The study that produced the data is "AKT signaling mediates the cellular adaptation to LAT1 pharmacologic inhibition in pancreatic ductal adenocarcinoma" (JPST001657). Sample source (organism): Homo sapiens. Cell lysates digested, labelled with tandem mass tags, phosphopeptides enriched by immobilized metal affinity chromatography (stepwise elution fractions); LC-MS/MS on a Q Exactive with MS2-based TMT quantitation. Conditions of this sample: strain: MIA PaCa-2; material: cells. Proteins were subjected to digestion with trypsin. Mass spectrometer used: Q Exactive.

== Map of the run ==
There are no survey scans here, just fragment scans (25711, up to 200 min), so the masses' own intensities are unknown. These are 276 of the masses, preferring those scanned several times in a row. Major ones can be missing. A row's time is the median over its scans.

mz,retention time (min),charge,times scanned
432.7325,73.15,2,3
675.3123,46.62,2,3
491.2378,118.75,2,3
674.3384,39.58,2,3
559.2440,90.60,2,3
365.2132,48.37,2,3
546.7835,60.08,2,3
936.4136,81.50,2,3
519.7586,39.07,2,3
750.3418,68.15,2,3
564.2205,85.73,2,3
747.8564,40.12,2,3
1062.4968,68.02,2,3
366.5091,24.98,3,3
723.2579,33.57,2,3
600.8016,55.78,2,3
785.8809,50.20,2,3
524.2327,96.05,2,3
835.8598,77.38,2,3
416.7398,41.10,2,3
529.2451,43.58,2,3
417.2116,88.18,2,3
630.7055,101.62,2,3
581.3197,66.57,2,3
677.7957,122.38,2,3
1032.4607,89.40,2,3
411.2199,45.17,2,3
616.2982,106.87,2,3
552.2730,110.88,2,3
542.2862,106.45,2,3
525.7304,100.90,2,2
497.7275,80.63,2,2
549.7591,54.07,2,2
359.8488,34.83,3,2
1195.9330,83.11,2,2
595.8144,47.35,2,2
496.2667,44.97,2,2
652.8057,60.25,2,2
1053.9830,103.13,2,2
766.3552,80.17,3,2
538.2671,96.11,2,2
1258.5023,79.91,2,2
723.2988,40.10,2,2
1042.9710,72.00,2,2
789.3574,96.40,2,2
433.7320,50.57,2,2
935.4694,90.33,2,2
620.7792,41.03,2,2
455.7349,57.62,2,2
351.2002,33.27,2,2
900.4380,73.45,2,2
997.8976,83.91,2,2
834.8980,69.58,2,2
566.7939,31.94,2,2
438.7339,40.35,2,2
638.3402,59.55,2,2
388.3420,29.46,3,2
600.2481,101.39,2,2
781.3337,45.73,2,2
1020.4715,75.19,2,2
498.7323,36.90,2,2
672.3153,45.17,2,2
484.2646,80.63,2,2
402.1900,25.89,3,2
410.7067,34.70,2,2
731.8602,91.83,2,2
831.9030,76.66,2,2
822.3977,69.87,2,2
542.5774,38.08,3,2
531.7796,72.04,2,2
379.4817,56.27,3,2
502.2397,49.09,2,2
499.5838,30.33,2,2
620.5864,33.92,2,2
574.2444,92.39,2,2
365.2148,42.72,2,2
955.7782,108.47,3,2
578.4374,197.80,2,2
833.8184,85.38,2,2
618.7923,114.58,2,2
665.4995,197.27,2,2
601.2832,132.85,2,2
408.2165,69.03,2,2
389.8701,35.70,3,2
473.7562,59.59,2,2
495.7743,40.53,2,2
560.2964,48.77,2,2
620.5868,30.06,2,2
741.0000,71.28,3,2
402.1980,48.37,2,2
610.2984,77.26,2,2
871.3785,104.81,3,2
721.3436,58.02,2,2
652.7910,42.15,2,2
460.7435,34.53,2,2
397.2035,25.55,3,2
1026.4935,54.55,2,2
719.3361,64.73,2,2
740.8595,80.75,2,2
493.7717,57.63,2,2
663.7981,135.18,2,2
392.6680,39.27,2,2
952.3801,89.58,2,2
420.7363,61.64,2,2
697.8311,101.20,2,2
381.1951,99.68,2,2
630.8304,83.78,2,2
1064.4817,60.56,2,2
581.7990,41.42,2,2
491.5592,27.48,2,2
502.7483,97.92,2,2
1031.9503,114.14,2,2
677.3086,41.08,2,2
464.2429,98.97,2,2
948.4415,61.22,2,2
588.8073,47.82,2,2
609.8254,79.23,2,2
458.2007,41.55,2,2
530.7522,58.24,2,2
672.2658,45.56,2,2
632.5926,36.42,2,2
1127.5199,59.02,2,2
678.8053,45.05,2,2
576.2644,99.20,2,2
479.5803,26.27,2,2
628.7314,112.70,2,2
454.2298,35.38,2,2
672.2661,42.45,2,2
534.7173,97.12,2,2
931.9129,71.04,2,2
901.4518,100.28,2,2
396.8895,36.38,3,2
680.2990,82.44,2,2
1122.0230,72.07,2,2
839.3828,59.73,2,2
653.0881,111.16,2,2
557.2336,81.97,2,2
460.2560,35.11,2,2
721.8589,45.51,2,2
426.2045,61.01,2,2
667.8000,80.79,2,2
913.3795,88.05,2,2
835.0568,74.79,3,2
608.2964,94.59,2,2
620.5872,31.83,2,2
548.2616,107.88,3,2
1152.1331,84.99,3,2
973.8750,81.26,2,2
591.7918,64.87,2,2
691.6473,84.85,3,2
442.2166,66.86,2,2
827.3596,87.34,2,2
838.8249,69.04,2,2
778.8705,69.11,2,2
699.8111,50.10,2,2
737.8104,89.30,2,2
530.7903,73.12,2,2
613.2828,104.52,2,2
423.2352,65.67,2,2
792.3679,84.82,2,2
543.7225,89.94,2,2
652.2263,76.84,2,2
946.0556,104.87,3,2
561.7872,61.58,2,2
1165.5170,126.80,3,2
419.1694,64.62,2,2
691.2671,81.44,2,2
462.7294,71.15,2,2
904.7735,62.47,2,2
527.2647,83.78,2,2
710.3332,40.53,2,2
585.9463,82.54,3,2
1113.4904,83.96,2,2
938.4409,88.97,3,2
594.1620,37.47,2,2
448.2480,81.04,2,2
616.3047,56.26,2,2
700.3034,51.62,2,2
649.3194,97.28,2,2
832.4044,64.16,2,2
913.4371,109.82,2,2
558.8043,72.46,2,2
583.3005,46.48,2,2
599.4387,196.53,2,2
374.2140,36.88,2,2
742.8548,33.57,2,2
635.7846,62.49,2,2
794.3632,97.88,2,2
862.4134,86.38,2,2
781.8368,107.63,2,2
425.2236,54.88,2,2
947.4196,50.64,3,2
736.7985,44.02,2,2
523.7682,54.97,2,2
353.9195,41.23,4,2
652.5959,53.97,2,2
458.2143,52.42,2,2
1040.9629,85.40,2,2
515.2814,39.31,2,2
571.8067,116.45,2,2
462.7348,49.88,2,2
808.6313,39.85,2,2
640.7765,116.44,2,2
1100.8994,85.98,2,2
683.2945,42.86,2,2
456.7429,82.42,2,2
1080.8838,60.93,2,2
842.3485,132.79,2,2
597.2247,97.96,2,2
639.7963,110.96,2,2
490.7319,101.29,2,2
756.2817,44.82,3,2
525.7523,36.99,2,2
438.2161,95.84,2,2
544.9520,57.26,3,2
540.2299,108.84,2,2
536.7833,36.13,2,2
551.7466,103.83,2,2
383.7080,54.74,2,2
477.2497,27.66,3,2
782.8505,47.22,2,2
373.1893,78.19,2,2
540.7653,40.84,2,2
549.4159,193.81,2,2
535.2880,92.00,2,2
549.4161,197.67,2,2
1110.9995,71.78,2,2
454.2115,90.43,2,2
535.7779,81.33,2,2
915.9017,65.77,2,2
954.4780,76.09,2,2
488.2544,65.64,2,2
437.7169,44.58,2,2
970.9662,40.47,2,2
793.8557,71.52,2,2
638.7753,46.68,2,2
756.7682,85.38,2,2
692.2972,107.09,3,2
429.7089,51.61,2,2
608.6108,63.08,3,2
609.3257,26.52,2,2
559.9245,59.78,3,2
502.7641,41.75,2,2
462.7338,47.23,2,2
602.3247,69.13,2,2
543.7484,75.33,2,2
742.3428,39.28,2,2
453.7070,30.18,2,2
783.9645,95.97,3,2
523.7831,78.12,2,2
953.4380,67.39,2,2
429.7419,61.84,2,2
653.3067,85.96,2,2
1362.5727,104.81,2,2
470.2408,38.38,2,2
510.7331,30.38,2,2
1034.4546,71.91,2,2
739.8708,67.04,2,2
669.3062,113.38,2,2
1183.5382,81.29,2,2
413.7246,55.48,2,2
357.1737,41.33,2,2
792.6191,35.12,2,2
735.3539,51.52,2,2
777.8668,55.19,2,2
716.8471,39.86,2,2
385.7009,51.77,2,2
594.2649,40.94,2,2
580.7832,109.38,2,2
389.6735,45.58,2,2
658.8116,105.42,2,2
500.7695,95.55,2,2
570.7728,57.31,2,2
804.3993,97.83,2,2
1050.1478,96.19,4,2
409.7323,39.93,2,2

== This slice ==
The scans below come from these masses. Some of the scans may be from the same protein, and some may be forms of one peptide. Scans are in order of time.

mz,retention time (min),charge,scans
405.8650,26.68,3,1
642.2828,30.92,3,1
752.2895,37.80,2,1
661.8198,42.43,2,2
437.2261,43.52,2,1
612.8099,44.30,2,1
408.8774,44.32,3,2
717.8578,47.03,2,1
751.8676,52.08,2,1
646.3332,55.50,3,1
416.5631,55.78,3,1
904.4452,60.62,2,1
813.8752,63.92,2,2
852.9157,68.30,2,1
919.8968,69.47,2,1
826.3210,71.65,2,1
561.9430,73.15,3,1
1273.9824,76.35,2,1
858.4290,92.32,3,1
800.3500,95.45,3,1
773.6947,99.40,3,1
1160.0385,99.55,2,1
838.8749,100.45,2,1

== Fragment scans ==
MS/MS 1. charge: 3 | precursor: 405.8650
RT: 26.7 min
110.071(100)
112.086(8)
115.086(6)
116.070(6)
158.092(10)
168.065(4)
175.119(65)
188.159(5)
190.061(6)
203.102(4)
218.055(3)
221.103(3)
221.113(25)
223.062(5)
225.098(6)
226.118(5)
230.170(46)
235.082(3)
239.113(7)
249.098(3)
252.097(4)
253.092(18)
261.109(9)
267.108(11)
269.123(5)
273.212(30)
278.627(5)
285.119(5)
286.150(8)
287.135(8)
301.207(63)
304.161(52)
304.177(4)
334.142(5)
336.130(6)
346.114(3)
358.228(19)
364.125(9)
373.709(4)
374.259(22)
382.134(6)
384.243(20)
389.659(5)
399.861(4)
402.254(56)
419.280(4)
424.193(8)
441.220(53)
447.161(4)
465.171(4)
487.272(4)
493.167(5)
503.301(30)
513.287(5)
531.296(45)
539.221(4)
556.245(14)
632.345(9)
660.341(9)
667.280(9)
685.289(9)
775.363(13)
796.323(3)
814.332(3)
Fragment ions:
110.071  imm(H)
112.086  imm(R-NH3)
158.092  y(1)-NH3
175.119  y(1)
221.113  y(3) 2+
225.098  internal DH-CO
230.170  tag ion
239.113  internal HE-CO
249.098  internal HE-H2O
253.092  internal DH
267.108  internal HE
273.212  a(1)
278.627  y(4) 2+
286.150  y(2)-H2O
287.135  y(2)-NH3
301.207  b(1)
304.161  y(2)
334.142  y(5)-H2O 2+
364.125  internal EDH-H2O
374.259  a(2)
382.134  internal EDH
384.243  b(2)-H2O
399.861  p-H2O 3+
402.254  b(2)
424.193  y(3)-NH3
441.220  y(3)
503.301  a(3)
513.287  b(3)-H2O
531.296  b(3)
539.221  y(4)-NH3
556.245  y(4)
632.345  a(4)
660.341  b(4)
667.280  y(5)-H2O
685.289  y(5)
775.363  b(5)
796.323  y(6)-H2O
814.332  y(6)
Candidates:
1. (tmt)-ATEEDHER: 0.99
Source protein: ELKS/Rab6-interacting/CAST family member 1 (ERC1, Q8IUD2)

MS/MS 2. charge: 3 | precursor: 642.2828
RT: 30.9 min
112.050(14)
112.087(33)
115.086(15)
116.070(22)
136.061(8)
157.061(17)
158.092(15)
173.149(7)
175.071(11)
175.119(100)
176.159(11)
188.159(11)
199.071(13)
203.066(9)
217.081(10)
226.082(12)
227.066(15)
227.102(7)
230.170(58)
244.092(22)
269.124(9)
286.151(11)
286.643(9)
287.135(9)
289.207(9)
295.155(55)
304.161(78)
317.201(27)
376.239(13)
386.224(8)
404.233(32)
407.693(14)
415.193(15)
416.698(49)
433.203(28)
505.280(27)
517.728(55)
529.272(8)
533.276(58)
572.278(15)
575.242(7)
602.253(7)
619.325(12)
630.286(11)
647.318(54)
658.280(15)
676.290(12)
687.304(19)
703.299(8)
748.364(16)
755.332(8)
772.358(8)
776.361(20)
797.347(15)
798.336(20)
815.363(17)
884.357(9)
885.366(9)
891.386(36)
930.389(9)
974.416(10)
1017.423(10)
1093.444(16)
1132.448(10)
Fragment ions:
112.087  imm(R-NH3)
158.092  y(1)-NH3
175.071  internal DS-CO
175.119  y(1)
199.071  internal SE-H2O
203.066  internal DS
217.081  internal SE
226.082  internal EN-H2O
230.170  tag ion
244.092  internal EN
286.151  y(2)-H2O
286.643  y(4)-NH3 2+
287.135  y(2)-NH3
289.207  a(1)
295.155  y(4) 2+
304.161  y(2)
317.201  b(1)
376.239  a(2)
386.224  b(2)-H2O
404.233  b(2)
407.693  y(6)-H2O 2+
415.193  y(3)-H2O
416.698  y(6) 2+
433.203  y(3)
505.280  a(3)
517.728  y(8) 2+
533.276  b(3)
572.278  y(4)-NH3
575.242  y(9) 2+
619.325  a(4)
630.286  b(4)-NH3
647.318  b(4)
687.304  y(5)-NH3
748.364  a(5)
776.361  b(5)
815.363  y(6)-NH3
891.386  b(6)
930.389  y(7)-NH3
1017.423  y(8)-NH3
1093.444  b(8)
1132.448  y(9)-NH3
Candidates:
1. (tmt)-SSENEDSDQDREER: 0.99
Source protein: Ragulator complex protein LAMTOR1 (LAMTOR1, Q6IAA8)

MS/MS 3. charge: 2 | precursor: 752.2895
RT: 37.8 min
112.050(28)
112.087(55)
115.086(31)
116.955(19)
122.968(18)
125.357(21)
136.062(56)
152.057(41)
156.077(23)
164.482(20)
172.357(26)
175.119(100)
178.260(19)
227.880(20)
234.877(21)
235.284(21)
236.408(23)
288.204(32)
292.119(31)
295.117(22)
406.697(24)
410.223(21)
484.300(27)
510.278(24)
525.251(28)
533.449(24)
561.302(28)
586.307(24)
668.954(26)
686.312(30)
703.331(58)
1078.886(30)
Fragment ions: none
Candidates: no peptide assigned

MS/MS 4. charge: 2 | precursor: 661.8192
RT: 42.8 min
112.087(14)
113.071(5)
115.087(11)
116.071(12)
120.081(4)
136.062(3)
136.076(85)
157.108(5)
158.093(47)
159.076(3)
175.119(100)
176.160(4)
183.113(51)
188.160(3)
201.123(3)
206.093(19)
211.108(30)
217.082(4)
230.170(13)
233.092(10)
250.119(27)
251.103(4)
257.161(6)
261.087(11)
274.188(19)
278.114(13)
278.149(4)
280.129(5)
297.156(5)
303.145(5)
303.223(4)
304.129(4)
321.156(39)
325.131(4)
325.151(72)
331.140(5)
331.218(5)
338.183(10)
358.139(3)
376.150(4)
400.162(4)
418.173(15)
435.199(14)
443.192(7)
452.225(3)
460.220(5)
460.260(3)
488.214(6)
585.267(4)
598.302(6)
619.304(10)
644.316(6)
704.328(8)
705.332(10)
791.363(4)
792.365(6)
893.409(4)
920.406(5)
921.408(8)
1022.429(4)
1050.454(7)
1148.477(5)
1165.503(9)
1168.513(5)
Fragment ions:
112.087  imm(R-NH3)
157.108  y(1)-H2O
158.093  y(1)-NH3
175.119  y(1)
230.170  tag ion
257.161  y(2)-NH3
274.188  y(2)
303.223  a(1)
331.218  b(1)
460.260  b(2)
619.304  y(5)
704.328  b(4)
791.363  b(5)
920.406  b(6)
Candidates:
1. (tmt)-TEEDSEEVR: 0.99
Source protein: Hsp90 co-chaperone Cdc37 (CDC37, Q16543)

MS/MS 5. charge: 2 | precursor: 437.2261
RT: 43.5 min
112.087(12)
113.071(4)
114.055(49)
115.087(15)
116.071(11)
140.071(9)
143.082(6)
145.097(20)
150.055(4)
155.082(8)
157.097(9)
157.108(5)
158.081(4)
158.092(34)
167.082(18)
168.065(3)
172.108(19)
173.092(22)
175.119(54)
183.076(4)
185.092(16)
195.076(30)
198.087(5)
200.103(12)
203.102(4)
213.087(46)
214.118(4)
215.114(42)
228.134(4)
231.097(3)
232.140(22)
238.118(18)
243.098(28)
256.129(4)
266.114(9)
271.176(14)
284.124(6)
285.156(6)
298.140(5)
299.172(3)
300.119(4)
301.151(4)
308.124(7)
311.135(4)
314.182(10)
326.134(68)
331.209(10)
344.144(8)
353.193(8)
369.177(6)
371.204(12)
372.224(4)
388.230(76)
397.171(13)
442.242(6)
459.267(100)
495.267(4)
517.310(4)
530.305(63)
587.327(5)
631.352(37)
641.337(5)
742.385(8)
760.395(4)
Fragment ions:
112.087  imm(R-NH3)
114.055  b(1)
115.087  internal AA-CO
143.082  internal AA
145.097  internal TA-CO
155.082  internal TA-H2O
157.097  internal GV
157.108  y(1)-H2O
158.092  y(1)-NH3
173.092  internal TA
175.119  y(1)
200.103  internal AAG
203.102  internal ET-CO
213.087  internal ET-H2O
214.118  internal GVG
215.114  y(2)-NH3
228.134  internal AGV
231.097  internal ET
232.140  y(2)
243.098  b(2)
285.156  internal AGVG
299.172  internal AAGV
301.151  internal TAAG
314.182  y(3)-NH3
326.134  b(3)-H2O
331.209  y(3)
344.144  b(3)
371.204  y(4)-NH3
388.230  y(4)
397.171  b(4)-H2O
442.242  y(5)-NH3
459.267  y(5)
530.305  y(6)
631.352  y(7)
742.385  y(8)-H2O
760.395  y(8)
Candidates:
1. (ac)-AETAAGVGR: 0.99
Source protein: Transducin beta-like protein 3 (TBL3, Q12788)

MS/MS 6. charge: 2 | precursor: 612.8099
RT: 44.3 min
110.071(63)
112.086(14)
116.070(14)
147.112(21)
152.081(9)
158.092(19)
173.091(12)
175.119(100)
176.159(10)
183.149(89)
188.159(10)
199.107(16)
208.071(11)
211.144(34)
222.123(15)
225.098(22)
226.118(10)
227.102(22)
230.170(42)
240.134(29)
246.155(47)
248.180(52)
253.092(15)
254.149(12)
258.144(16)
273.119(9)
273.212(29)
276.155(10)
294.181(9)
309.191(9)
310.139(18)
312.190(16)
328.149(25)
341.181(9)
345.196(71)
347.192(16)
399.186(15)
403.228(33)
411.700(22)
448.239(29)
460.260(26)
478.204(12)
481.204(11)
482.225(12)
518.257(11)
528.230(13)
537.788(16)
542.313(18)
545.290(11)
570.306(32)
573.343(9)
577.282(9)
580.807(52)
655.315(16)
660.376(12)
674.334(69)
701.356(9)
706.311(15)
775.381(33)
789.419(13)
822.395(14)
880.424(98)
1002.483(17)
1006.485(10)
Fragment ions:
110.071  imm(H)
112.086  imm(R-NH3)
158.092  y(1)-NH3
175.119  y(1)
230.170  tag ion
273.119  y(2)-NH3
345.196  b(1)
403.228  y(3)
411.700  b(5) 2+
478.204  internal PQHD
481.204  internal HDLD
518.257  y(4)
542.313  a(3)
570.306  b(3)
655.315  y(5)
706.311  internal PQHDLD
822.395  b(5)
880.424  y(7)
Candidates:
1. (tmt)-DPQHDLDR: 0.95
Source protein: Putative cytochrome b-c1 complex subunit Rieske-like protein 1 (UQCRFS1P1, P0C7P4) (or a close relative)

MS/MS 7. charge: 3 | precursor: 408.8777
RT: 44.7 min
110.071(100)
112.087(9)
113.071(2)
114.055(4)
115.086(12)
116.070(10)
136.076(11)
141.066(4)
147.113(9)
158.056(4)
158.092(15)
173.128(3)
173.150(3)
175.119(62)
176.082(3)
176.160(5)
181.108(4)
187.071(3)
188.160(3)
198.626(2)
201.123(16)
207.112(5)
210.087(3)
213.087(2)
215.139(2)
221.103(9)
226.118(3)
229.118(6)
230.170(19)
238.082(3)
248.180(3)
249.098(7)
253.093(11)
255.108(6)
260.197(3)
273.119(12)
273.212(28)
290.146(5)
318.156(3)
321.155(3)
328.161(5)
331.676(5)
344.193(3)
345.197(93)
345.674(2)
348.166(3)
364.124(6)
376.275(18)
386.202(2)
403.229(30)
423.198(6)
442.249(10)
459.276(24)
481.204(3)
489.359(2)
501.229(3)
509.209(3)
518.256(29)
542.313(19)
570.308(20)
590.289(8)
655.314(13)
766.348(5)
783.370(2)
Same neutral mass as scan 6, in a different charge state and at about the same time. Recurring here: that scan's b(1), b(3), y(1), y(3), y(4) and y(5).
Fragment ions:
110.071  imm(H)
112.087  imm(R-NH3)
158.092  y(1)-NH3
175.119  y(1)
201.123  internal DL-CO
226.118  internal PQ
229.118  internal DL
230.170  tag ion
253.093  internal HD
273.119  y(2)-NH3
290.146  y(2)
328.161  y(5) 2+
345.197  b(1)
345.674  b(4)-NH3 2+
386.202  y(3)-NH3
403.229  y(3)
442.249  b(2)
481.204  internal HDLD
501.229  y(4)-NH3
518.256  y(4)
542.313  a(3)
570.308  b(3)
655.314  y(5)
766.348  y(6)-NH3
783.370  y(6)
Candidates:
1. (tmt)-DPQHDLDR: 0.99
Source protein: Putative cytochrome b-c1 complex subunit Rieske-like protein 1 (UQCRFS1P1, P0C7P4) (or a close relative)

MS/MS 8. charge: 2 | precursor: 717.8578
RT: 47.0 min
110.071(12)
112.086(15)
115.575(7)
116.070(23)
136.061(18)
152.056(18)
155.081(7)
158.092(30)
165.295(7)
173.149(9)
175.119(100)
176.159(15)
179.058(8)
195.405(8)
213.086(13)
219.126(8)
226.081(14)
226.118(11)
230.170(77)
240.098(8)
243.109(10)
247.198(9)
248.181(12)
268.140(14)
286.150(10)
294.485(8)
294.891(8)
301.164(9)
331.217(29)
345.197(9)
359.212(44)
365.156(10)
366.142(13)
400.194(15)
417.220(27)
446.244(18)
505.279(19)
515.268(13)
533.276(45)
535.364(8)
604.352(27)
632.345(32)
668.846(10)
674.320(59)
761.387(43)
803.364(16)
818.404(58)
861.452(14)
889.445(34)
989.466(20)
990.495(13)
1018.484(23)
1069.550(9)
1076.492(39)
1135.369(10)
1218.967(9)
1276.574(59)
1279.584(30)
Fragment ions:
112.086  imm(R-NH3)
158.092  y(1)-NH3
175.119  y(1)
230.170  tag ion
243.109  internal NQ
286.150  y(2)-NH3
331.217  a(1)
359.212  b(1)
400.194  y(3)-NH3
417.220  y(3)
446.244  b(2)
505.279  a(3)
515.268  b(3)-H2O
533.276  b(3)
604.352  a(4)
632.345  b(4)
674.320  y(6)
761.387  b(5)
803.364  y(7)
818.404  b(6)
861.452  a(7)
889.445  b(7)
989.466  y(9)
990.495  a(8)
1018.484  b(8)
1076.492  y(10)
Candidates:
1. (tmt)-ESSVEGAENQR: 0.99
Source protein: Nuclear receptor coactivator 3 (NCOA3, Q9Y6Q9)

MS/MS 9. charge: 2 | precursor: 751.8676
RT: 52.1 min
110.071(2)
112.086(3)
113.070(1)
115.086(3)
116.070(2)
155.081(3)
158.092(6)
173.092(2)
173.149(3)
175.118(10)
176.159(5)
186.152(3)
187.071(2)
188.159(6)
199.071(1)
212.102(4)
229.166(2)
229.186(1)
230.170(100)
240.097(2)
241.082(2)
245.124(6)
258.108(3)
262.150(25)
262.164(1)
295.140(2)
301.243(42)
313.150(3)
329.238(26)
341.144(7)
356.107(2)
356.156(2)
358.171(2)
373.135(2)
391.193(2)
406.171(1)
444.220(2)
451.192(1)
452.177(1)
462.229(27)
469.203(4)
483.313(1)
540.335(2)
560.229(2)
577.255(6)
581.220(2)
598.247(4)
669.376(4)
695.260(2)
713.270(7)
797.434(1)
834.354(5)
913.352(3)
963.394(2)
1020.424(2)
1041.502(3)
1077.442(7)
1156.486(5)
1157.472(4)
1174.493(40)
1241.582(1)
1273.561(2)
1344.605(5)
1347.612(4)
Fragment ions:
112.086  imm(R-NH3)
155.081  internal PG
158.092  y(1)-NH3
175.118  y(1)
187.071  internal GE
212.102  internal PGG
230.170  tag ion
240.097  internal EQ-H2O
245.124  y(2)-NH3
258.108  internal EQ
262.150  y(2)
301.243  a(1)
329.238  b(1)
341.144  internal PGGE
373.135  internal QED
391.193  y(3)
444.220  y(4)-H2O
462.229  y(4)
469.203  internal PGGEQ
483.313  b(3)
540.335  b(4)
560.229  y(5)-NH3
577.255  y(5)
598.247  internal PGGEQE
669.376  b(5)
797.434  b(6)
834.354  y(7)
963.394  y(8)
1020.424  y(9)
1041.502  b(8)
1077.442  y(10)
1156.486  y(11)-H2O
1157.472  y(11)-NH3
1174.493  y(11)
1241.582  b(10)
Candidates:
1. (tmt)-VPGGEQEDAESR: 0.99
Source protein: E3 ubiquitin-protein ligase RNF213 (RNF213, Q63HN8)

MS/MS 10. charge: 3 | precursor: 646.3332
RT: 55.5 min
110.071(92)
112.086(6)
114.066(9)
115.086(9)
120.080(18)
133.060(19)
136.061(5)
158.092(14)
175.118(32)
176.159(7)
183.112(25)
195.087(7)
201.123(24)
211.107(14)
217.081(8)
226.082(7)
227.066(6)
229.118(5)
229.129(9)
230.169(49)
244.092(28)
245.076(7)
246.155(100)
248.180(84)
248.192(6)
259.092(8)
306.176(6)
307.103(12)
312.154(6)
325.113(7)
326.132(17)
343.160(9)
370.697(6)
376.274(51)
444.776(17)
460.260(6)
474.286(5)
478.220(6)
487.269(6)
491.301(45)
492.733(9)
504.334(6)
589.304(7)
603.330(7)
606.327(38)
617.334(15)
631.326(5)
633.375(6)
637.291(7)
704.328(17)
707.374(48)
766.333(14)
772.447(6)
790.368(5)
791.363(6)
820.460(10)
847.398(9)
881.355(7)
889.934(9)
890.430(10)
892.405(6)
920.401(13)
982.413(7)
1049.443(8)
Compared with scan 4, the neutral mass is about 614.35 Da heavier. Recurring here: scan 4's b(2), b(4), b(5) and b(6).
Fragment ions:
112.086  imm(R-NH3)
230.169  tag ion
376.274  y(1)
444.776  y(5) 2+
460.260  b(2)
504.334  y(2)
589.304  b(3)
617.334  y(8) 2+
633.375  y(3)
704.328  b(4)
772.447  y(4)-NH3
791.363  b(5)
892.405  a(6)
920.401  b(6)
1049.443  b(7)
Candidates:
1. (tmt)-TEEDSEEVREQK(tmt): 0.90
Source protein: Hsp90 co-chaperone Cdc37 (CDC37, Q16543)

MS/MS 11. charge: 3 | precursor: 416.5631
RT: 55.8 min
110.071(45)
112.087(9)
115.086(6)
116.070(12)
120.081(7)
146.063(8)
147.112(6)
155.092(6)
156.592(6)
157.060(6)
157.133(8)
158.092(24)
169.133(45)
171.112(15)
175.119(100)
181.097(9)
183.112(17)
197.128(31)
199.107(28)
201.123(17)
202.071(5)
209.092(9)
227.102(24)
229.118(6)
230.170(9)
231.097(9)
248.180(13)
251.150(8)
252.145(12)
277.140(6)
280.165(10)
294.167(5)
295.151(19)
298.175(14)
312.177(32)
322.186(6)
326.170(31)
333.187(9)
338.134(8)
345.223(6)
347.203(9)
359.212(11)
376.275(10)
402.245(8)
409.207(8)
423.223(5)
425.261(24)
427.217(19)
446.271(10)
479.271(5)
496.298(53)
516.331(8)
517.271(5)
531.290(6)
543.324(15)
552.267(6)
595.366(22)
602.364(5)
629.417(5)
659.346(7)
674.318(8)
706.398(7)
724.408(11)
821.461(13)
Fragment ions:
110.071  imm(H)
112.087  imm(R-NH3)
156.592  y(2) 2+
158.092  y(1)-NH3
175.119  y(1)
230.170  tag ion
294.167  y(2)-H2O
295.151  y(2)-NH3
312.177  y(2)
322.186  internal ALH
425.261  y(3)
479.271  y(4)-NH3
496.298  y(4)
595.366  y(5)
Candidates:
1. (tmt)-T(ph)ELVALHR: 0.98
Source protein: Endoplasmic reticulum transmembrane helix translocase (ATP13A1, Q9HD20)

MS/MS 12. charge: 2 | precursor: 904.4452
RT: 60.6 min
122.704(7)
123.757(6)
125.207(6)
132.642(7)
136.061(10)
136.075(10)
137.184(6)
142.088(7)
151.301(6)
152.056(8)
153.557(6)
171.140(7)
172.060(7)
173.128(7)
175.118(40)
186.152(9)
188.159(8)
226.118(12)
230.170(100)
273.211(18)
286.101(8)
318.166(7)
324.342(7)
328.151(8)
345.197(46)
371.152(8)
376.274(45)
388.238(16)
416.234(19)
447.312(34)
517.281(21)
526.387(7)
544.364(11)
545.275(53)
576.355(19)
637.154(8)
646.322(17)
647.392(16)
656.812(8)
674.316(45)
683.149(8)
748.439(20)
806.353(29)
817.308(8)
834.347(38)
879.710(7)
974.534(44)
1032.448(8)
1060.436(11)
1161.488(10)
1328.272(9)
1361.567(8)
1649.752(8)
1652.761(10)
Fragment ions:
230.170  tag ion
328.151  internal PET
345.197  b(1)
376.274  y(1)
388.238  a(2)
416.234  b(2)
447.312  y(2)
517.281  a(3)
545.275  b(3)
576.355  y(3)
646.322  a(4)
647.392  y(4)
674.316  b(4)
748.439  y(5)
806.353  a(5)
834.347  b(5)
974.534  y(7)
1032.448  a(7)
1060.436  b(7)
1161.488  b(8)
1361.567  b(10)
Candidates:
1. (tmt)-DAEEC(cam)PETAEAK(tmt): 0.99
Source protein: Serine/threonine-protein phosphatase 6 regulatory subunit 3 (PPP6R3, Q5H9R7)

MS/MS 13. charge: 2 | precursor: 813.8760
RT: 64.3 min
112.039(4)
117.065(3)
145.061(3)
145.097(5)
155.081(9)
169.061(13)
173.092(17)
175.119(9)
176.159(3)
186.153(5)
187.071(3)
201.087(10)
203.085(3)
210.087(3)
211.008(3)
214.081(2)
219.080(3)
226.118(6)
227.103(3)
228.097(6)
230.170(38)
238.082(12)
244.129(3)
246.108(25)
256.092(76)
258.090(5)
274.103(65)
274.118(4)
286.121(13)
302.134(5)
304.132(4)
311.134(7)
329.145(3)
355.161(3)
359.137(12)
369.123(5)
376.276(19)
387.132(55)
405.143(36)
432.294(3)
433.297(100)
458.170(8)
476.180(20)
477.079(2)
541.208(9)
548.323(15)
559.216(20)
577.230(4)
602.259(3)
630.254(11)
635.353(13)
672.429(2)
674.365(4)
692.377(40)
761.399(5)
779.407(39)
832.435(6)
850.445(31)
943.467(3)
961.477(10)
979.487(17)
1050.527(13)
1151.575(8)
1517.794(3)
Fragment ions:
117.065  internal GS-CO
145.061  internal GS
145.097  internal AT-CO
155.081  internal AT-H2O
169.061  b(2)-H2O
173.092  internal AT
187.071  b(2)
201.087  internal AE
203.085  internal MA
219.080  internal SM
226.118  internal ATA-H2O
230.170  tag ion
244.129  internal ATA
246.108  a(3)
256.092  b(3)-H2O
274.103  b(3)
286.121  internal MAT-H2O
302.134  internal TAE
304.132  internal MAT
376.276  y(1)
387.132  b(4)-H2O
405.143  b(4)
433.297  y(2)
458.170  b(5)-H2O
476.180  b(5)
548.323  y(3)
559.216  b(6)-H2O
577.230  b(6)
630.254  b(7)-H2O
635.353  y(4)
674.365  y(5)-H2O
692.377  y(5)
761.399  y(6)-H2O
779.407  y(6)
832.435  y(7)-H2O
850.445  y(7)
961.477  y(8)-H2O
979.487  y(8)
1050.527  y(9)
1151.575  y(10)
Candidates:
1. (ac)-SGSMATAEASGSDGK(tmt): 0.99
Source protein: Cytochrome b5 type B (CYB5B, O43169)

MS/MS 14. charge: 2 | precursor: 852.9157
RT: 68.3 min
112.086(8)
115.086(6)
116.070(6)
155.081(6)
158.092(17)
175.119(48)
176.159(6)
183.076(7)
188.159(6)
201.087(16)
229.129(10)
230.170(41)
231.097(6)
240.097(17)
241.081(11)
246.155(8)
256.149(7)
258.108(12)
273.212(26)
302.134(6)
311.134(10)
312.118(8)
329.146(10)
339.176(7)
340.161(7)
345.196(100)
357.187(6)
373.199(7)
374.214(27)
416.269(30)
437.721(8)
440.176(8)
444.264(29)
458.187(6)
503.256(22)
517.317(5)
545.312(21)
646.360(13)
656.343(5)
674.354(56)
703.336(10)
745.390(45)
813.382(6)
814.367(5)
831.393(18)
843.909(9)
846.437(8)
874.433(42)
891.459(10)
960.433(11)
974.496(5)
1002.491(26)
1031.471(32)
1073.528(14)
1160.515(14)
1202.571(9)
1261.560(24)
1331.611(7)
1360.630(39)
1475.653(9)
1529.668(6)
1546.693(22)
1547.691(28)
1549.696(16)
Fragment ions:
112.086  imm(R-NH3)
158.092  y(1)-NH3
175.119  y(1)
183.076  internal EA-H2O
201.087  internal EA
229.129  y(2)-NH3
230.170  tag ion
231.097  internal TE
240.097  internal EQ-H2O
246.155  y(2)
258.108  internal EQ
302.134  internal TEA
311.134  internal AEQ-H2O
329.146  internal AEQ
345.196  b(1)
357.187  y(3)-NH3
374.214  y(3)
416.269  a(2)
444.264  b(2)
458.187  internal EAEQ
503.256  y(4)
517.317  a(3)
545.312  b(3)
646.360  a(4)
656.343  b(4)-H2O
674.354  b(4)
703.336  y(6)
745.390  b(5)
813.382  y(7)-H2O
814.367  y(7)-NH3
831.393  y(7)
843.909  p-H2O 2+
846.437  a(6)
874.433  b(6)
960.433  y(8)
974.496  a(7)
1002.491  b(7)
1031.471  y(9)
1073.528  b(8)
1160.515  y(10)
1202.571  b(9)
1261.560  y(11)
1331.611  b(10)
1360.630  y(12)
Candidates:
1. (tmt)-DVTEAEQAEEQAR: 0.99
Source protein: Transducin beta-like protein 3 (TBL3, Q12788)

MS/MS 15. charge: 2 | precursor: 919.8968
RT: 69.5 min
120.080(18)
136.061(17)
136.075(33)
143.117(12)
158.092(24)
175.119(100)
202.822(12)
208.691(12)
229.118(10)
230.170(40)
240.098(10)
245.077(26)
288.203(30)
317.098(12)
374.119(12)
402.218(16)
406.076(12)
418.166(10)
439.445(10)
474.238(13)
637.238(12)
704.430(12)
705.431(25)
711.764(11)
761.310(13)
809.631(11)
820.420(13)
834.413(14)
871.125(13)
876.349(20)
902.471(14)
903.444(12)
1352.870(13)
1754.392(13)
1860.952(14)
Fragment ions:
158.092  y(1)-NH3
175.119  y(1)
230.170  tag ion
288.203  y(2)
402.218  b(2)
761.310  b(5)
834.413  y(7)
876.349  b(6)
Candidates:
1. (tmt)-GDEDDDESC(cam)AVELR: 0.90
Source protein: Ribosomal protein S6 kinase alpha-4 (RPS6KA4, O75676)

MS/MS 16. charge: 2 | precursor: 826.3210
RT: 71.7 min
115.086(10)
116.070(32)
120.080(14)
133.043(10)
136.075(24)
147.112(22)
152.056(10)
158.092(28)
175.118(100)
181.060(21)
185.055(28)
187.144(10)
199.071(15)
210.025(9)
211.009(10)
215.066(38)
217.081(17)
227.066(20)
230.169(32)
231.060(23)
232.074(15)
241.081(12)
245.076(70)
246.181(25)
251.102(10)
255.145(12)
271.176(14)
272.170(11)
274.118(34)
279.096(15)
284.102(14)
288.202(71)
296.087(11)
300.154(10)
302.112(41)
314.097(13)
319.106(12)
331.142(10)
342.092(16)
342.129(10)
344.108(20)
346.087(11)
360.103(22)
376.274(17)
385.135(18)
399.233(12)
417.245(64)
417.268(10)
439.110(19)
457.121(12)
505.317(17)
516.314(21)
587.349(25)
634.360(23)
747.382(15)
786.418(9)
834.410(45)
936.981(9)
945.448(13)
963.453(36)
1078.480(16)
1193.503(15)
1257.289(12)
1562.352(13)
Against scan 15, the neutral mass is about 187.15 Da lighter. The peaks in common include scan 15's y(1), y(2) and y(7). Shifted by that mass: that scan's b(2) to 215.066.
Fragment ions:
133.043  imm(C(cam))
158.092  y(1)-NH3
175.118  y(1)
215.066  b(2)
271.176  y(2)-NH3
288.202  y(2)
300.154  internal AVE
319.106  internal SC(cam)A
331.142  internal C(cam)AV
342.092  internal DED-H2O
344.108  b(3)
346.087  internal DDD
360.103  internal DED
399.233  y(3)-H2O
417.245  y(3)
516.314  y(4)
587.349  y(5)
747.382  y(6)
834.410  y(7)
945.448  y(8)-H2O
963.453  y(8)
1078.480  y(9)
1193.503  y(10)
Candidates:
1. (ac)-GDEDDDESC(cam)AVELR: 0.99
Source protein: Ribosomal protein S6 kinase alpha-4 (RPS6KA4, O75676)

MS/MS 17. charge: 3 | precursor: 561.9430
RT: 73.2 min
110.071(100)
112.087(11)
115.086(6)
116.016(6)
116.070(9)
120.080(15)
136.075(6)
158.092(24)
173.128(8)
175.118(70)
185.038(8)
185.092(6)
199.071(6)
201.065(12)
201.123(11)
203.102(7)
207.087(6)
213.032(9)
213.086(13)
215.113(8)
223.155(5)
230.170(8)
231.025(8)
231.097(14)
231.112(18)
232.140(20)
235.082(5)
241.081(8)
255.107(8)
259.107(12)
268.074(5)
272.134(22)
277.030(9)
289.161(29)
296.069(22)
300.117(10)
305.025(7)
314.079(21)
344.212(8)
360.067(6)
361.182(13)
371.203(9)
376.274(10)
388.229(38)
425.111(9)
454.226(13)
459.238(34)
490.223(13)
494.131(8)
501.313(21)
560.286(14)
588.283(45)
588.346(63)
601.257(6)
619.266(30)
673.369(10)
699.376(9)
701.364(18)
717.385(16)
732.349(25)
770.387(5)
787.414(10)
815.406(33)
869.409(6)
Fragment ions:
110.071  imm(H)
112.087  imm(R-NH3)
158.092  y(1)-NH3
175.118  y(1)
215.113  y(2)-NH3
230.170  tag ion
232.140  y(2)
344.212  b(1)
361.182  y(3)
459.238  b(2)
490.223  y(4)
560.286  a(3)
588.283  b(3)
601.257  y(5)-H2O
619.266  y(5)
673.369  a(4)
701.364  b(4)
732.349  y(6)
787.414  a(5)
815.406  b(5)
869.409  y(7)
Candidates:
1. (tmt)-NDELNHLEEEGR: 0.99
Source protein: E3 ubiquitin-protein ligase RNF213 (RNF213, Q63HN8)

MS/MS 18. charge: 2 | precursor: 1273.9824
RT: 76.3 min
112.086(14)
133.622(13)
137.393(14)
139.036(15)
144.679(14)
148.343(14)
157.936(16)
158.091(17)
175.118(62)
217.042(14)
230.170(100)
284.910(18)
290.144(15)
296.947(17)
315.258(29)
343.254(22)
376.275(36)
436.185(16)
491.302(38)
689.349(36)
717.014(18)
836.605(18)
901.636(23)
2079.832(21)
Fragment ions: none
Candidates: no peptide assigned

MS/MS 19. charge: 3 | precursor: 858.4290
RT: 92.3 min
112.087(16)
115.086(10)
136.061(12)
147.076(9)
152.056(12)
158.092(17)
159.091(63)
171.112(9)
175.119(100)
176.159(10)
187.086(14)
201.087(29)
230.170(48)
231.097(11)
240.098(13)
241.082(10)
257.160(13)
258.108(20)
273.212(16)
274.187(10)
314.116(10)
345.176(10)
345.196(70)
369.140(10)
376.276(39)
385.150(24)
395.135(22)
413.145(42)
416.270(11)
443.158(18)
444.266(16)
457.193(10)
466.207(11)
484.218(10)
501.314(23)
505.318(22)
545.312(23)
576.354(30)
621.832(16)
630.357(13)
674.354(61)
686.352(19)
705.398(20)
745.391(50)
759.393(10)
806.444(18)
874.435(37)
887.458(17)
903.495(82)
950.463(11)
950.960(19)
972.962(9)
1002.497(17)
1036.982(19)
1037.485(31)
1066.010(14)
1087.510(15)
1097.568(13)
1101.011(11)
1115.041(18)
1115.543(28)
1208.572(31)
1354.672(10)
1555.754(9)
Against scan 14, the neutral mass is about 868.45 Da heavier. Recurring here: scan 14's b(1), b(2), b(3), b(4), b(5), b(6), b(7) and y(1).
Fragment ions:
112.087  imm(R-NH3)
158.092  y(1)-NH3
175.119  y(1)
201.087  internal EA
230.170  tag ion
231.097  internal TE
240.098  internal EQ-H2O
257.160  y(2)-NH3
258.108  internal EQ
274.187  y(2)
345.196  b(1)
416.270  a(2)
444.266  b(2)
501.314  y(4)
545.312  b(3)
621.832  y(10) 2+
630.357  y(5)
674.354  b(4)
686.352  y(11) 2+
745.391  b(5)
759.393  y(6)
874.435  b(6)
887.458  y(7)
950.463  y(16) 2+
950.960  y(16) 2+ isotope
1002.497  b(7)
1036.982  b(16) 2+
1037.485  b(16) 2+ isotope
1097.568  y(9)-NH3
1101.011  b(17) 2+
1115.041  y(19) 2+
1115.543  y(19) 2+ isotope
1354.672  y(11)-NH3
Candidates:
1. (tmt)-DVTEAEQAEEQARQEEQVVR: 0.99
Source protein: Transducin beta-like protein 3 (TBL3, Q12788)

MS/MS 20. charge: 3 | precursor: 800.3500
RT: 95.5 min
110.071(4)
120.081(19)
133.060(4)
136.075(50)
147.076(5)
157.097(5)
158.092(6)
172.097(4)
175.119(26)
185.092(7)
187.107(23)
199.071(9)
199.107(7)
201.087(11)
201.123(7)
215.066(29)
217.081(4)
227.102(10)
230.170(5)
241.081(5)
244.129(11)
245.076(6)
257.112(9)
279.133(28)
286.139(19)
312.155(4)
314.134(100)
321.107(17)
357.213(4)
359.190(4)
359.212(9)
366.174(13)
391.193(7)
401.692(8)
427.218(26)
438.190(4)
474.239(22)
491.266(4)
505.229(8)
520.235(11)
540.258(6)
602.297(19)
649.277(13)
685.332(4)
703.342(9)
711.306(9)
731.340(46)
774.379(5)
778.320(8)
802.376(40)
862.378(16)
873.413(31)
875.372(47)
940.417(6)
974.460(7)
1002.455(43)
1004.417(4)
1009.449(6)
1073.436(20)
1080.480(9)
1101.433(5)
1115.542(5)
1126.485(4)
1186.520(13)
Fragment ions:
158.092  y(1)-NH3
175.119  y(1)
199.071  internal ES-H2O
199.107  internal EP-CO
201.087  internal EA
217.081  internal ES
227.102  internal EP
230.170  tag ion
359.212  b(1)
391.193  y(3)
438.190  y(7) 2+
474.239  b(2)
520.235  y(4)
602.297  b(3)
649.277  y(5)
703.342  a(4)
731.340  b(4)
774.379  a(5)
778.320  y(6)
802.376  b(5)
873.413  b(6)
875.372  y(7)
974.460  a(7)
1002.455  b(7)
1004.417  y(8)
1073.436  y(9)-H3PO4
1115.542  b(8)
1186.520  y(10)-H3PO4
Candidates:
1. (tmt)-EDQEAAELLS(ph)EPEEESER: 0.99
Source protein: E3 ubiquitin-protein ligase RNF213 (RNF213, Q63HN8)

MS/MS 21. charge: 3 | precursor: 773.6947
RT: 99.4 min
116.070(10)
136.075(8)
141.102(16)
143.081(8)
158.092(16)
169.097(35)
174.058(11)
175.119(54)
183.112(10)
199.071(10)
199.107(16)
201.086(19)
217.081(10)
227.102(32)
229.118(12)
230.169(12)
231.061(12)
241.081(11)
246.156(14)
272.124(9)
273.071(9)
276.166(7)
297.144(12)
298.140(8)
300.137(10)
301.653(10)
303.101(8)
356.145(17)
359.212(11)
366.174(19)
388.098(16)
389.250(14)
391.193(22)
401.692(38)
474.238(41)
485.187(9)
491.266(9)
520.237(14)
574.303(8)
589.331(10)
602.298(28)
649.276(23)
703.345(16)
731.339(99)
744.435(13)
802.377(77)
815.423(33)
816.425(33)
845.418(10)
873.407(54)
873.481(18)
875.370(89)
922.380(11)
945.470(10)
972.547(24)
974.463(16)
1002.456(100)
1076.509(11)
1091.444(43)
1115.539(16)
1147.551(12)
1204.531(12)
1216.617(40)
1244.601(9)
Relative to scan 20, this peptide measures about 79.97 Da lighter. Recurring here: that scan's b(6), b(7), b(8), y(1), y(3), y(4), y(5) and y(7).
Fragment ions:
143.081  internal AA
158.092  y(1)-NH3
175.119  y(1)
199.071  internal SE-H2O
199.107  internal EP-CO
201.086  internal EA
217.081  internal SE
227.102  internal EP
230.169  tag ion
272.124  internal EAA
356.145  internal EPE
359.212  b(1)
391.193  y(3)
474.238  b(2)
485.187  internal EPEE
520.237  y(4)
574.303  a(3)
602.298  b(3)
649.276  y(5)
703.345  a(4)
731.339  b(4)
802.377  b(5)
845.418  a(6)
873.407  b(6)
875.370  y(7)
974.463  a(7)
1002.456  b(7)
1091.444  y(9)
1115.539  b(8)
1204.531  y(10)
Candidates:
1. (tmt)-EDQEAAELLSEPEEESER: 0.99
Source protein: E3 ubiquitin-protein ligase RNF213 (RNF213, Q63HN8)

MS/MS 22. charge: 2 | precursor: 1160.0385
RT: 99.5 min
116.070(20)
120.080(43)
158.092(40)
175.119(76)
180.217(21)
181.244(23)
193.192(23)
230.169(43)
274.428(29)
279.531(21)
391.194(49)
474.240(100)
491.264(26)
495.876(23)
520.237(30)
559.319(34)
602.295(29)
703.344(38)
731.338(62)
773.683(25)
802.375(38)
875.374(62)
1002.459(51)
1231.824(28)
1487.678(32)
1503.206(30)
The same neutral mass as scan 21, in a different charge state and at about the same time. The peaks in common include scan 21's b(3), b(4), b(5), b(7), y(1), y(3), y(4) and y(7).
Fragment ions:
158.092  y(1)-NH3
175.119  y(1)
230.169  tag ion
391.194  y(3)
474.240  b(2)
520.237  y(4)
602.295  b(3)
703.344  a(4)
731.338  b(4)
802.375  b(5)
875.374  y(7)
1002.459  b(7)
Candidates:
1. (tmt)-EDQEAAELLSEPEEESER: 0.99
Source protein: E3 ubiquitin-protein ligase RNF213 (RNF213, Q63HN8)

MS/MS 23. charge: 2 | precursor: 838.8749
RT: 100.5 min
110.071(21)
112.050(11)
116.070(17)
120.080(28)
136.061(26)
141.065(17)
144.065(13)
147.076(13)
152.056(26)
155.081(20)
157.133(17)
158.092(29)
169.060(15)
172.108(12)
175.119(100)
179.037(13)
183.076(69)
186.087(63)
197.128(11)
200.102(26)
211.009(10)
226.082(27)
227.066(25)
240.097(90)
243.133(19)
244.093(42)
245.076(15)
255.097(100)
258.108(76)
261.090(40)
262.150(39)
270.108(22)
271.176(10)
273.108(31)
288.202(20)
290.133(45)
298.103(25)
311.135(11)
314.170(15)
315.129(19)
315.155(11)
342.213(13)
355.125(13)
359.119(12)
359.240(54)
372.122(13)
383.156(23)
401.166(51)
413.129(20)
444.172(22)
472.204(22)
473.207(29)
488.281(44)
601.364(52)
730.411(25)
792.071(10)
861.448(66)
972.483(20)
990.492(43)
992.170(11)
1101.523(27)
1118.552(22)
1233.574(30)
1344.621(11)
Fragment ions:
158.092  y(1)-NH3
175.119  y(1)
183.076  b(2)-H2O
271.176  y(2)-NH3
288.202  y(2)
298.103  b(3)-NH3
314.170  internal LEA
315.129  b(3)
342.213  y(3)-NH3
359.119  internal NED
359.240  y(3)
444.172  b(4)
488.281  y(4)
601.364  y(5)
730.411  y(6)
861.448  y(7)
972.483  y(8)-H2O
990.492  y(8)
1101.523  y(9)-NH3
1118.552  y(9)
1233.574  y(10)
Candidates:
1. (ac)-SANEDQEMELEALR: 0.98
Source protein: RWD domain-containing protein 4 (RWDD4, Q6NW29)

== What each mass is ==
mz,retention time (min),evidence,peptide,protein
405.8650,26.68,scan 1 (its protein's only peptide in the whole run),(tmt)-ATEEDHER,ERC1 (rests on one peptide)
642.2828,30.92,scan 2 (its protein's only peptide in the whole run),(tmt)-SSENEDSDQDREER,LAMTOR1 (rests on one peptide)
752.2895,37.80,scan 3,no label,-
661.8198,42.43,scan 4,(tmt)-TEEDSEEVR,CDC37
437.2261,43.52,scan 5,(ac)-AETAAGVGR,TBL3
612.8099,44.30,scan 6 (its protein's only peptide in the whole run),(tmt)-DPQHDLDR,UQCRFS1P1 (or a close relative) (rests on one peptide)
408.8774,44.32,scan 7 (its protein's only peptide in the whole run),(tmt)-DPQHDLDR,UQCRFS1P1 (or a close relative) (rests on one peptide)
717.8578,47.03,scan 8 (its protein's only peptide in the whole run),(tmt)-ESSVEGAENQR,NCOA3 (rests on one peptide)
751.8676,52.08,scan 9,(tmt)-VPGGEQEDAESR,RNF213
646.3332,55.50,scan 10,(tmt)-TEEDSEEVREQK(tmt),CDC37
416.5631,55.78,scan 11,(tmt)-T(ph)ELVALHR,ATP13A1
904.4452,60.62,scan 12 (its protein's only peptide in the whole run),(tmt)-DAEEC(cam)PETAEAK(tmt),PPP6R3 (rests on one peptide)
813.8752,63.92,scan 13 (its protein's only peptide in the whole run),(ac)-SGSMATAEASGSDGK(tmt),CYB5B (rests on one peptide)
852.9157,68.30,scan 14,(tmt)-DVTEAEQAEEQAR,TBL3
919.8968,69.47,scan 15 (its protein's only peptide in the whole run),(tmt)-GDEDDDESC(cam)AVELR,RPS6KA4 (rests on one peptide)
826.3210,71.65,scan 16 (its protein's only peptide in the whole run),(ac)-GDEDDDESC(cam)AVELR,RPS6KA4 (rests on one peptide)
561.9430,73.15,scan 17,(tmt)-NDELNHLEEEGR,RNF213
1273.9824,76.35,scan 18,no label,-
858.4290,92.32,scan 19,(tmt)-DVTEAEQAEEQARQEEQVVR,TBL3
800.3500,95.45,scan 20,(tmt)-EDQEAAELLS(ph)EPEEESER,RNF213
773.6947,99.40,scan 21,(tmt)-EDQEAAELLSEPEEESER,RNF213
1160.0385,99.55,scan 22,(tmt)-EDQEAAELLSEPEEESER,RNF213
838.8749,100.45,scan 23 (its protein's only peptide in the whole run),(ac)-SANEDQEMELEALR,RWDD4 (rests on one peptide)

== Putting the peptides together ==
- Scans 4 and 10: 2 peptides of Hsp90 co-chaperone Cdc37 (CDC37, Q16543). These scans cover residues 136-147 of its 378 residues.
- Scans 5, 14 and 19: 3 peptides of Transducin beta-like protein 3 (TBL3, Q12788). These scans cover residues 2-10 and 634-653 of its 808 residues.
- Scans 9, 17, 20, 21 and 22: 3 peptides of E3 ubiquitin-protein ligase RNF213 (RNF213, Q63HN8). These scans cover residues 1249-1266, 3029-3040 and 4192-4203 of its 5207 residues.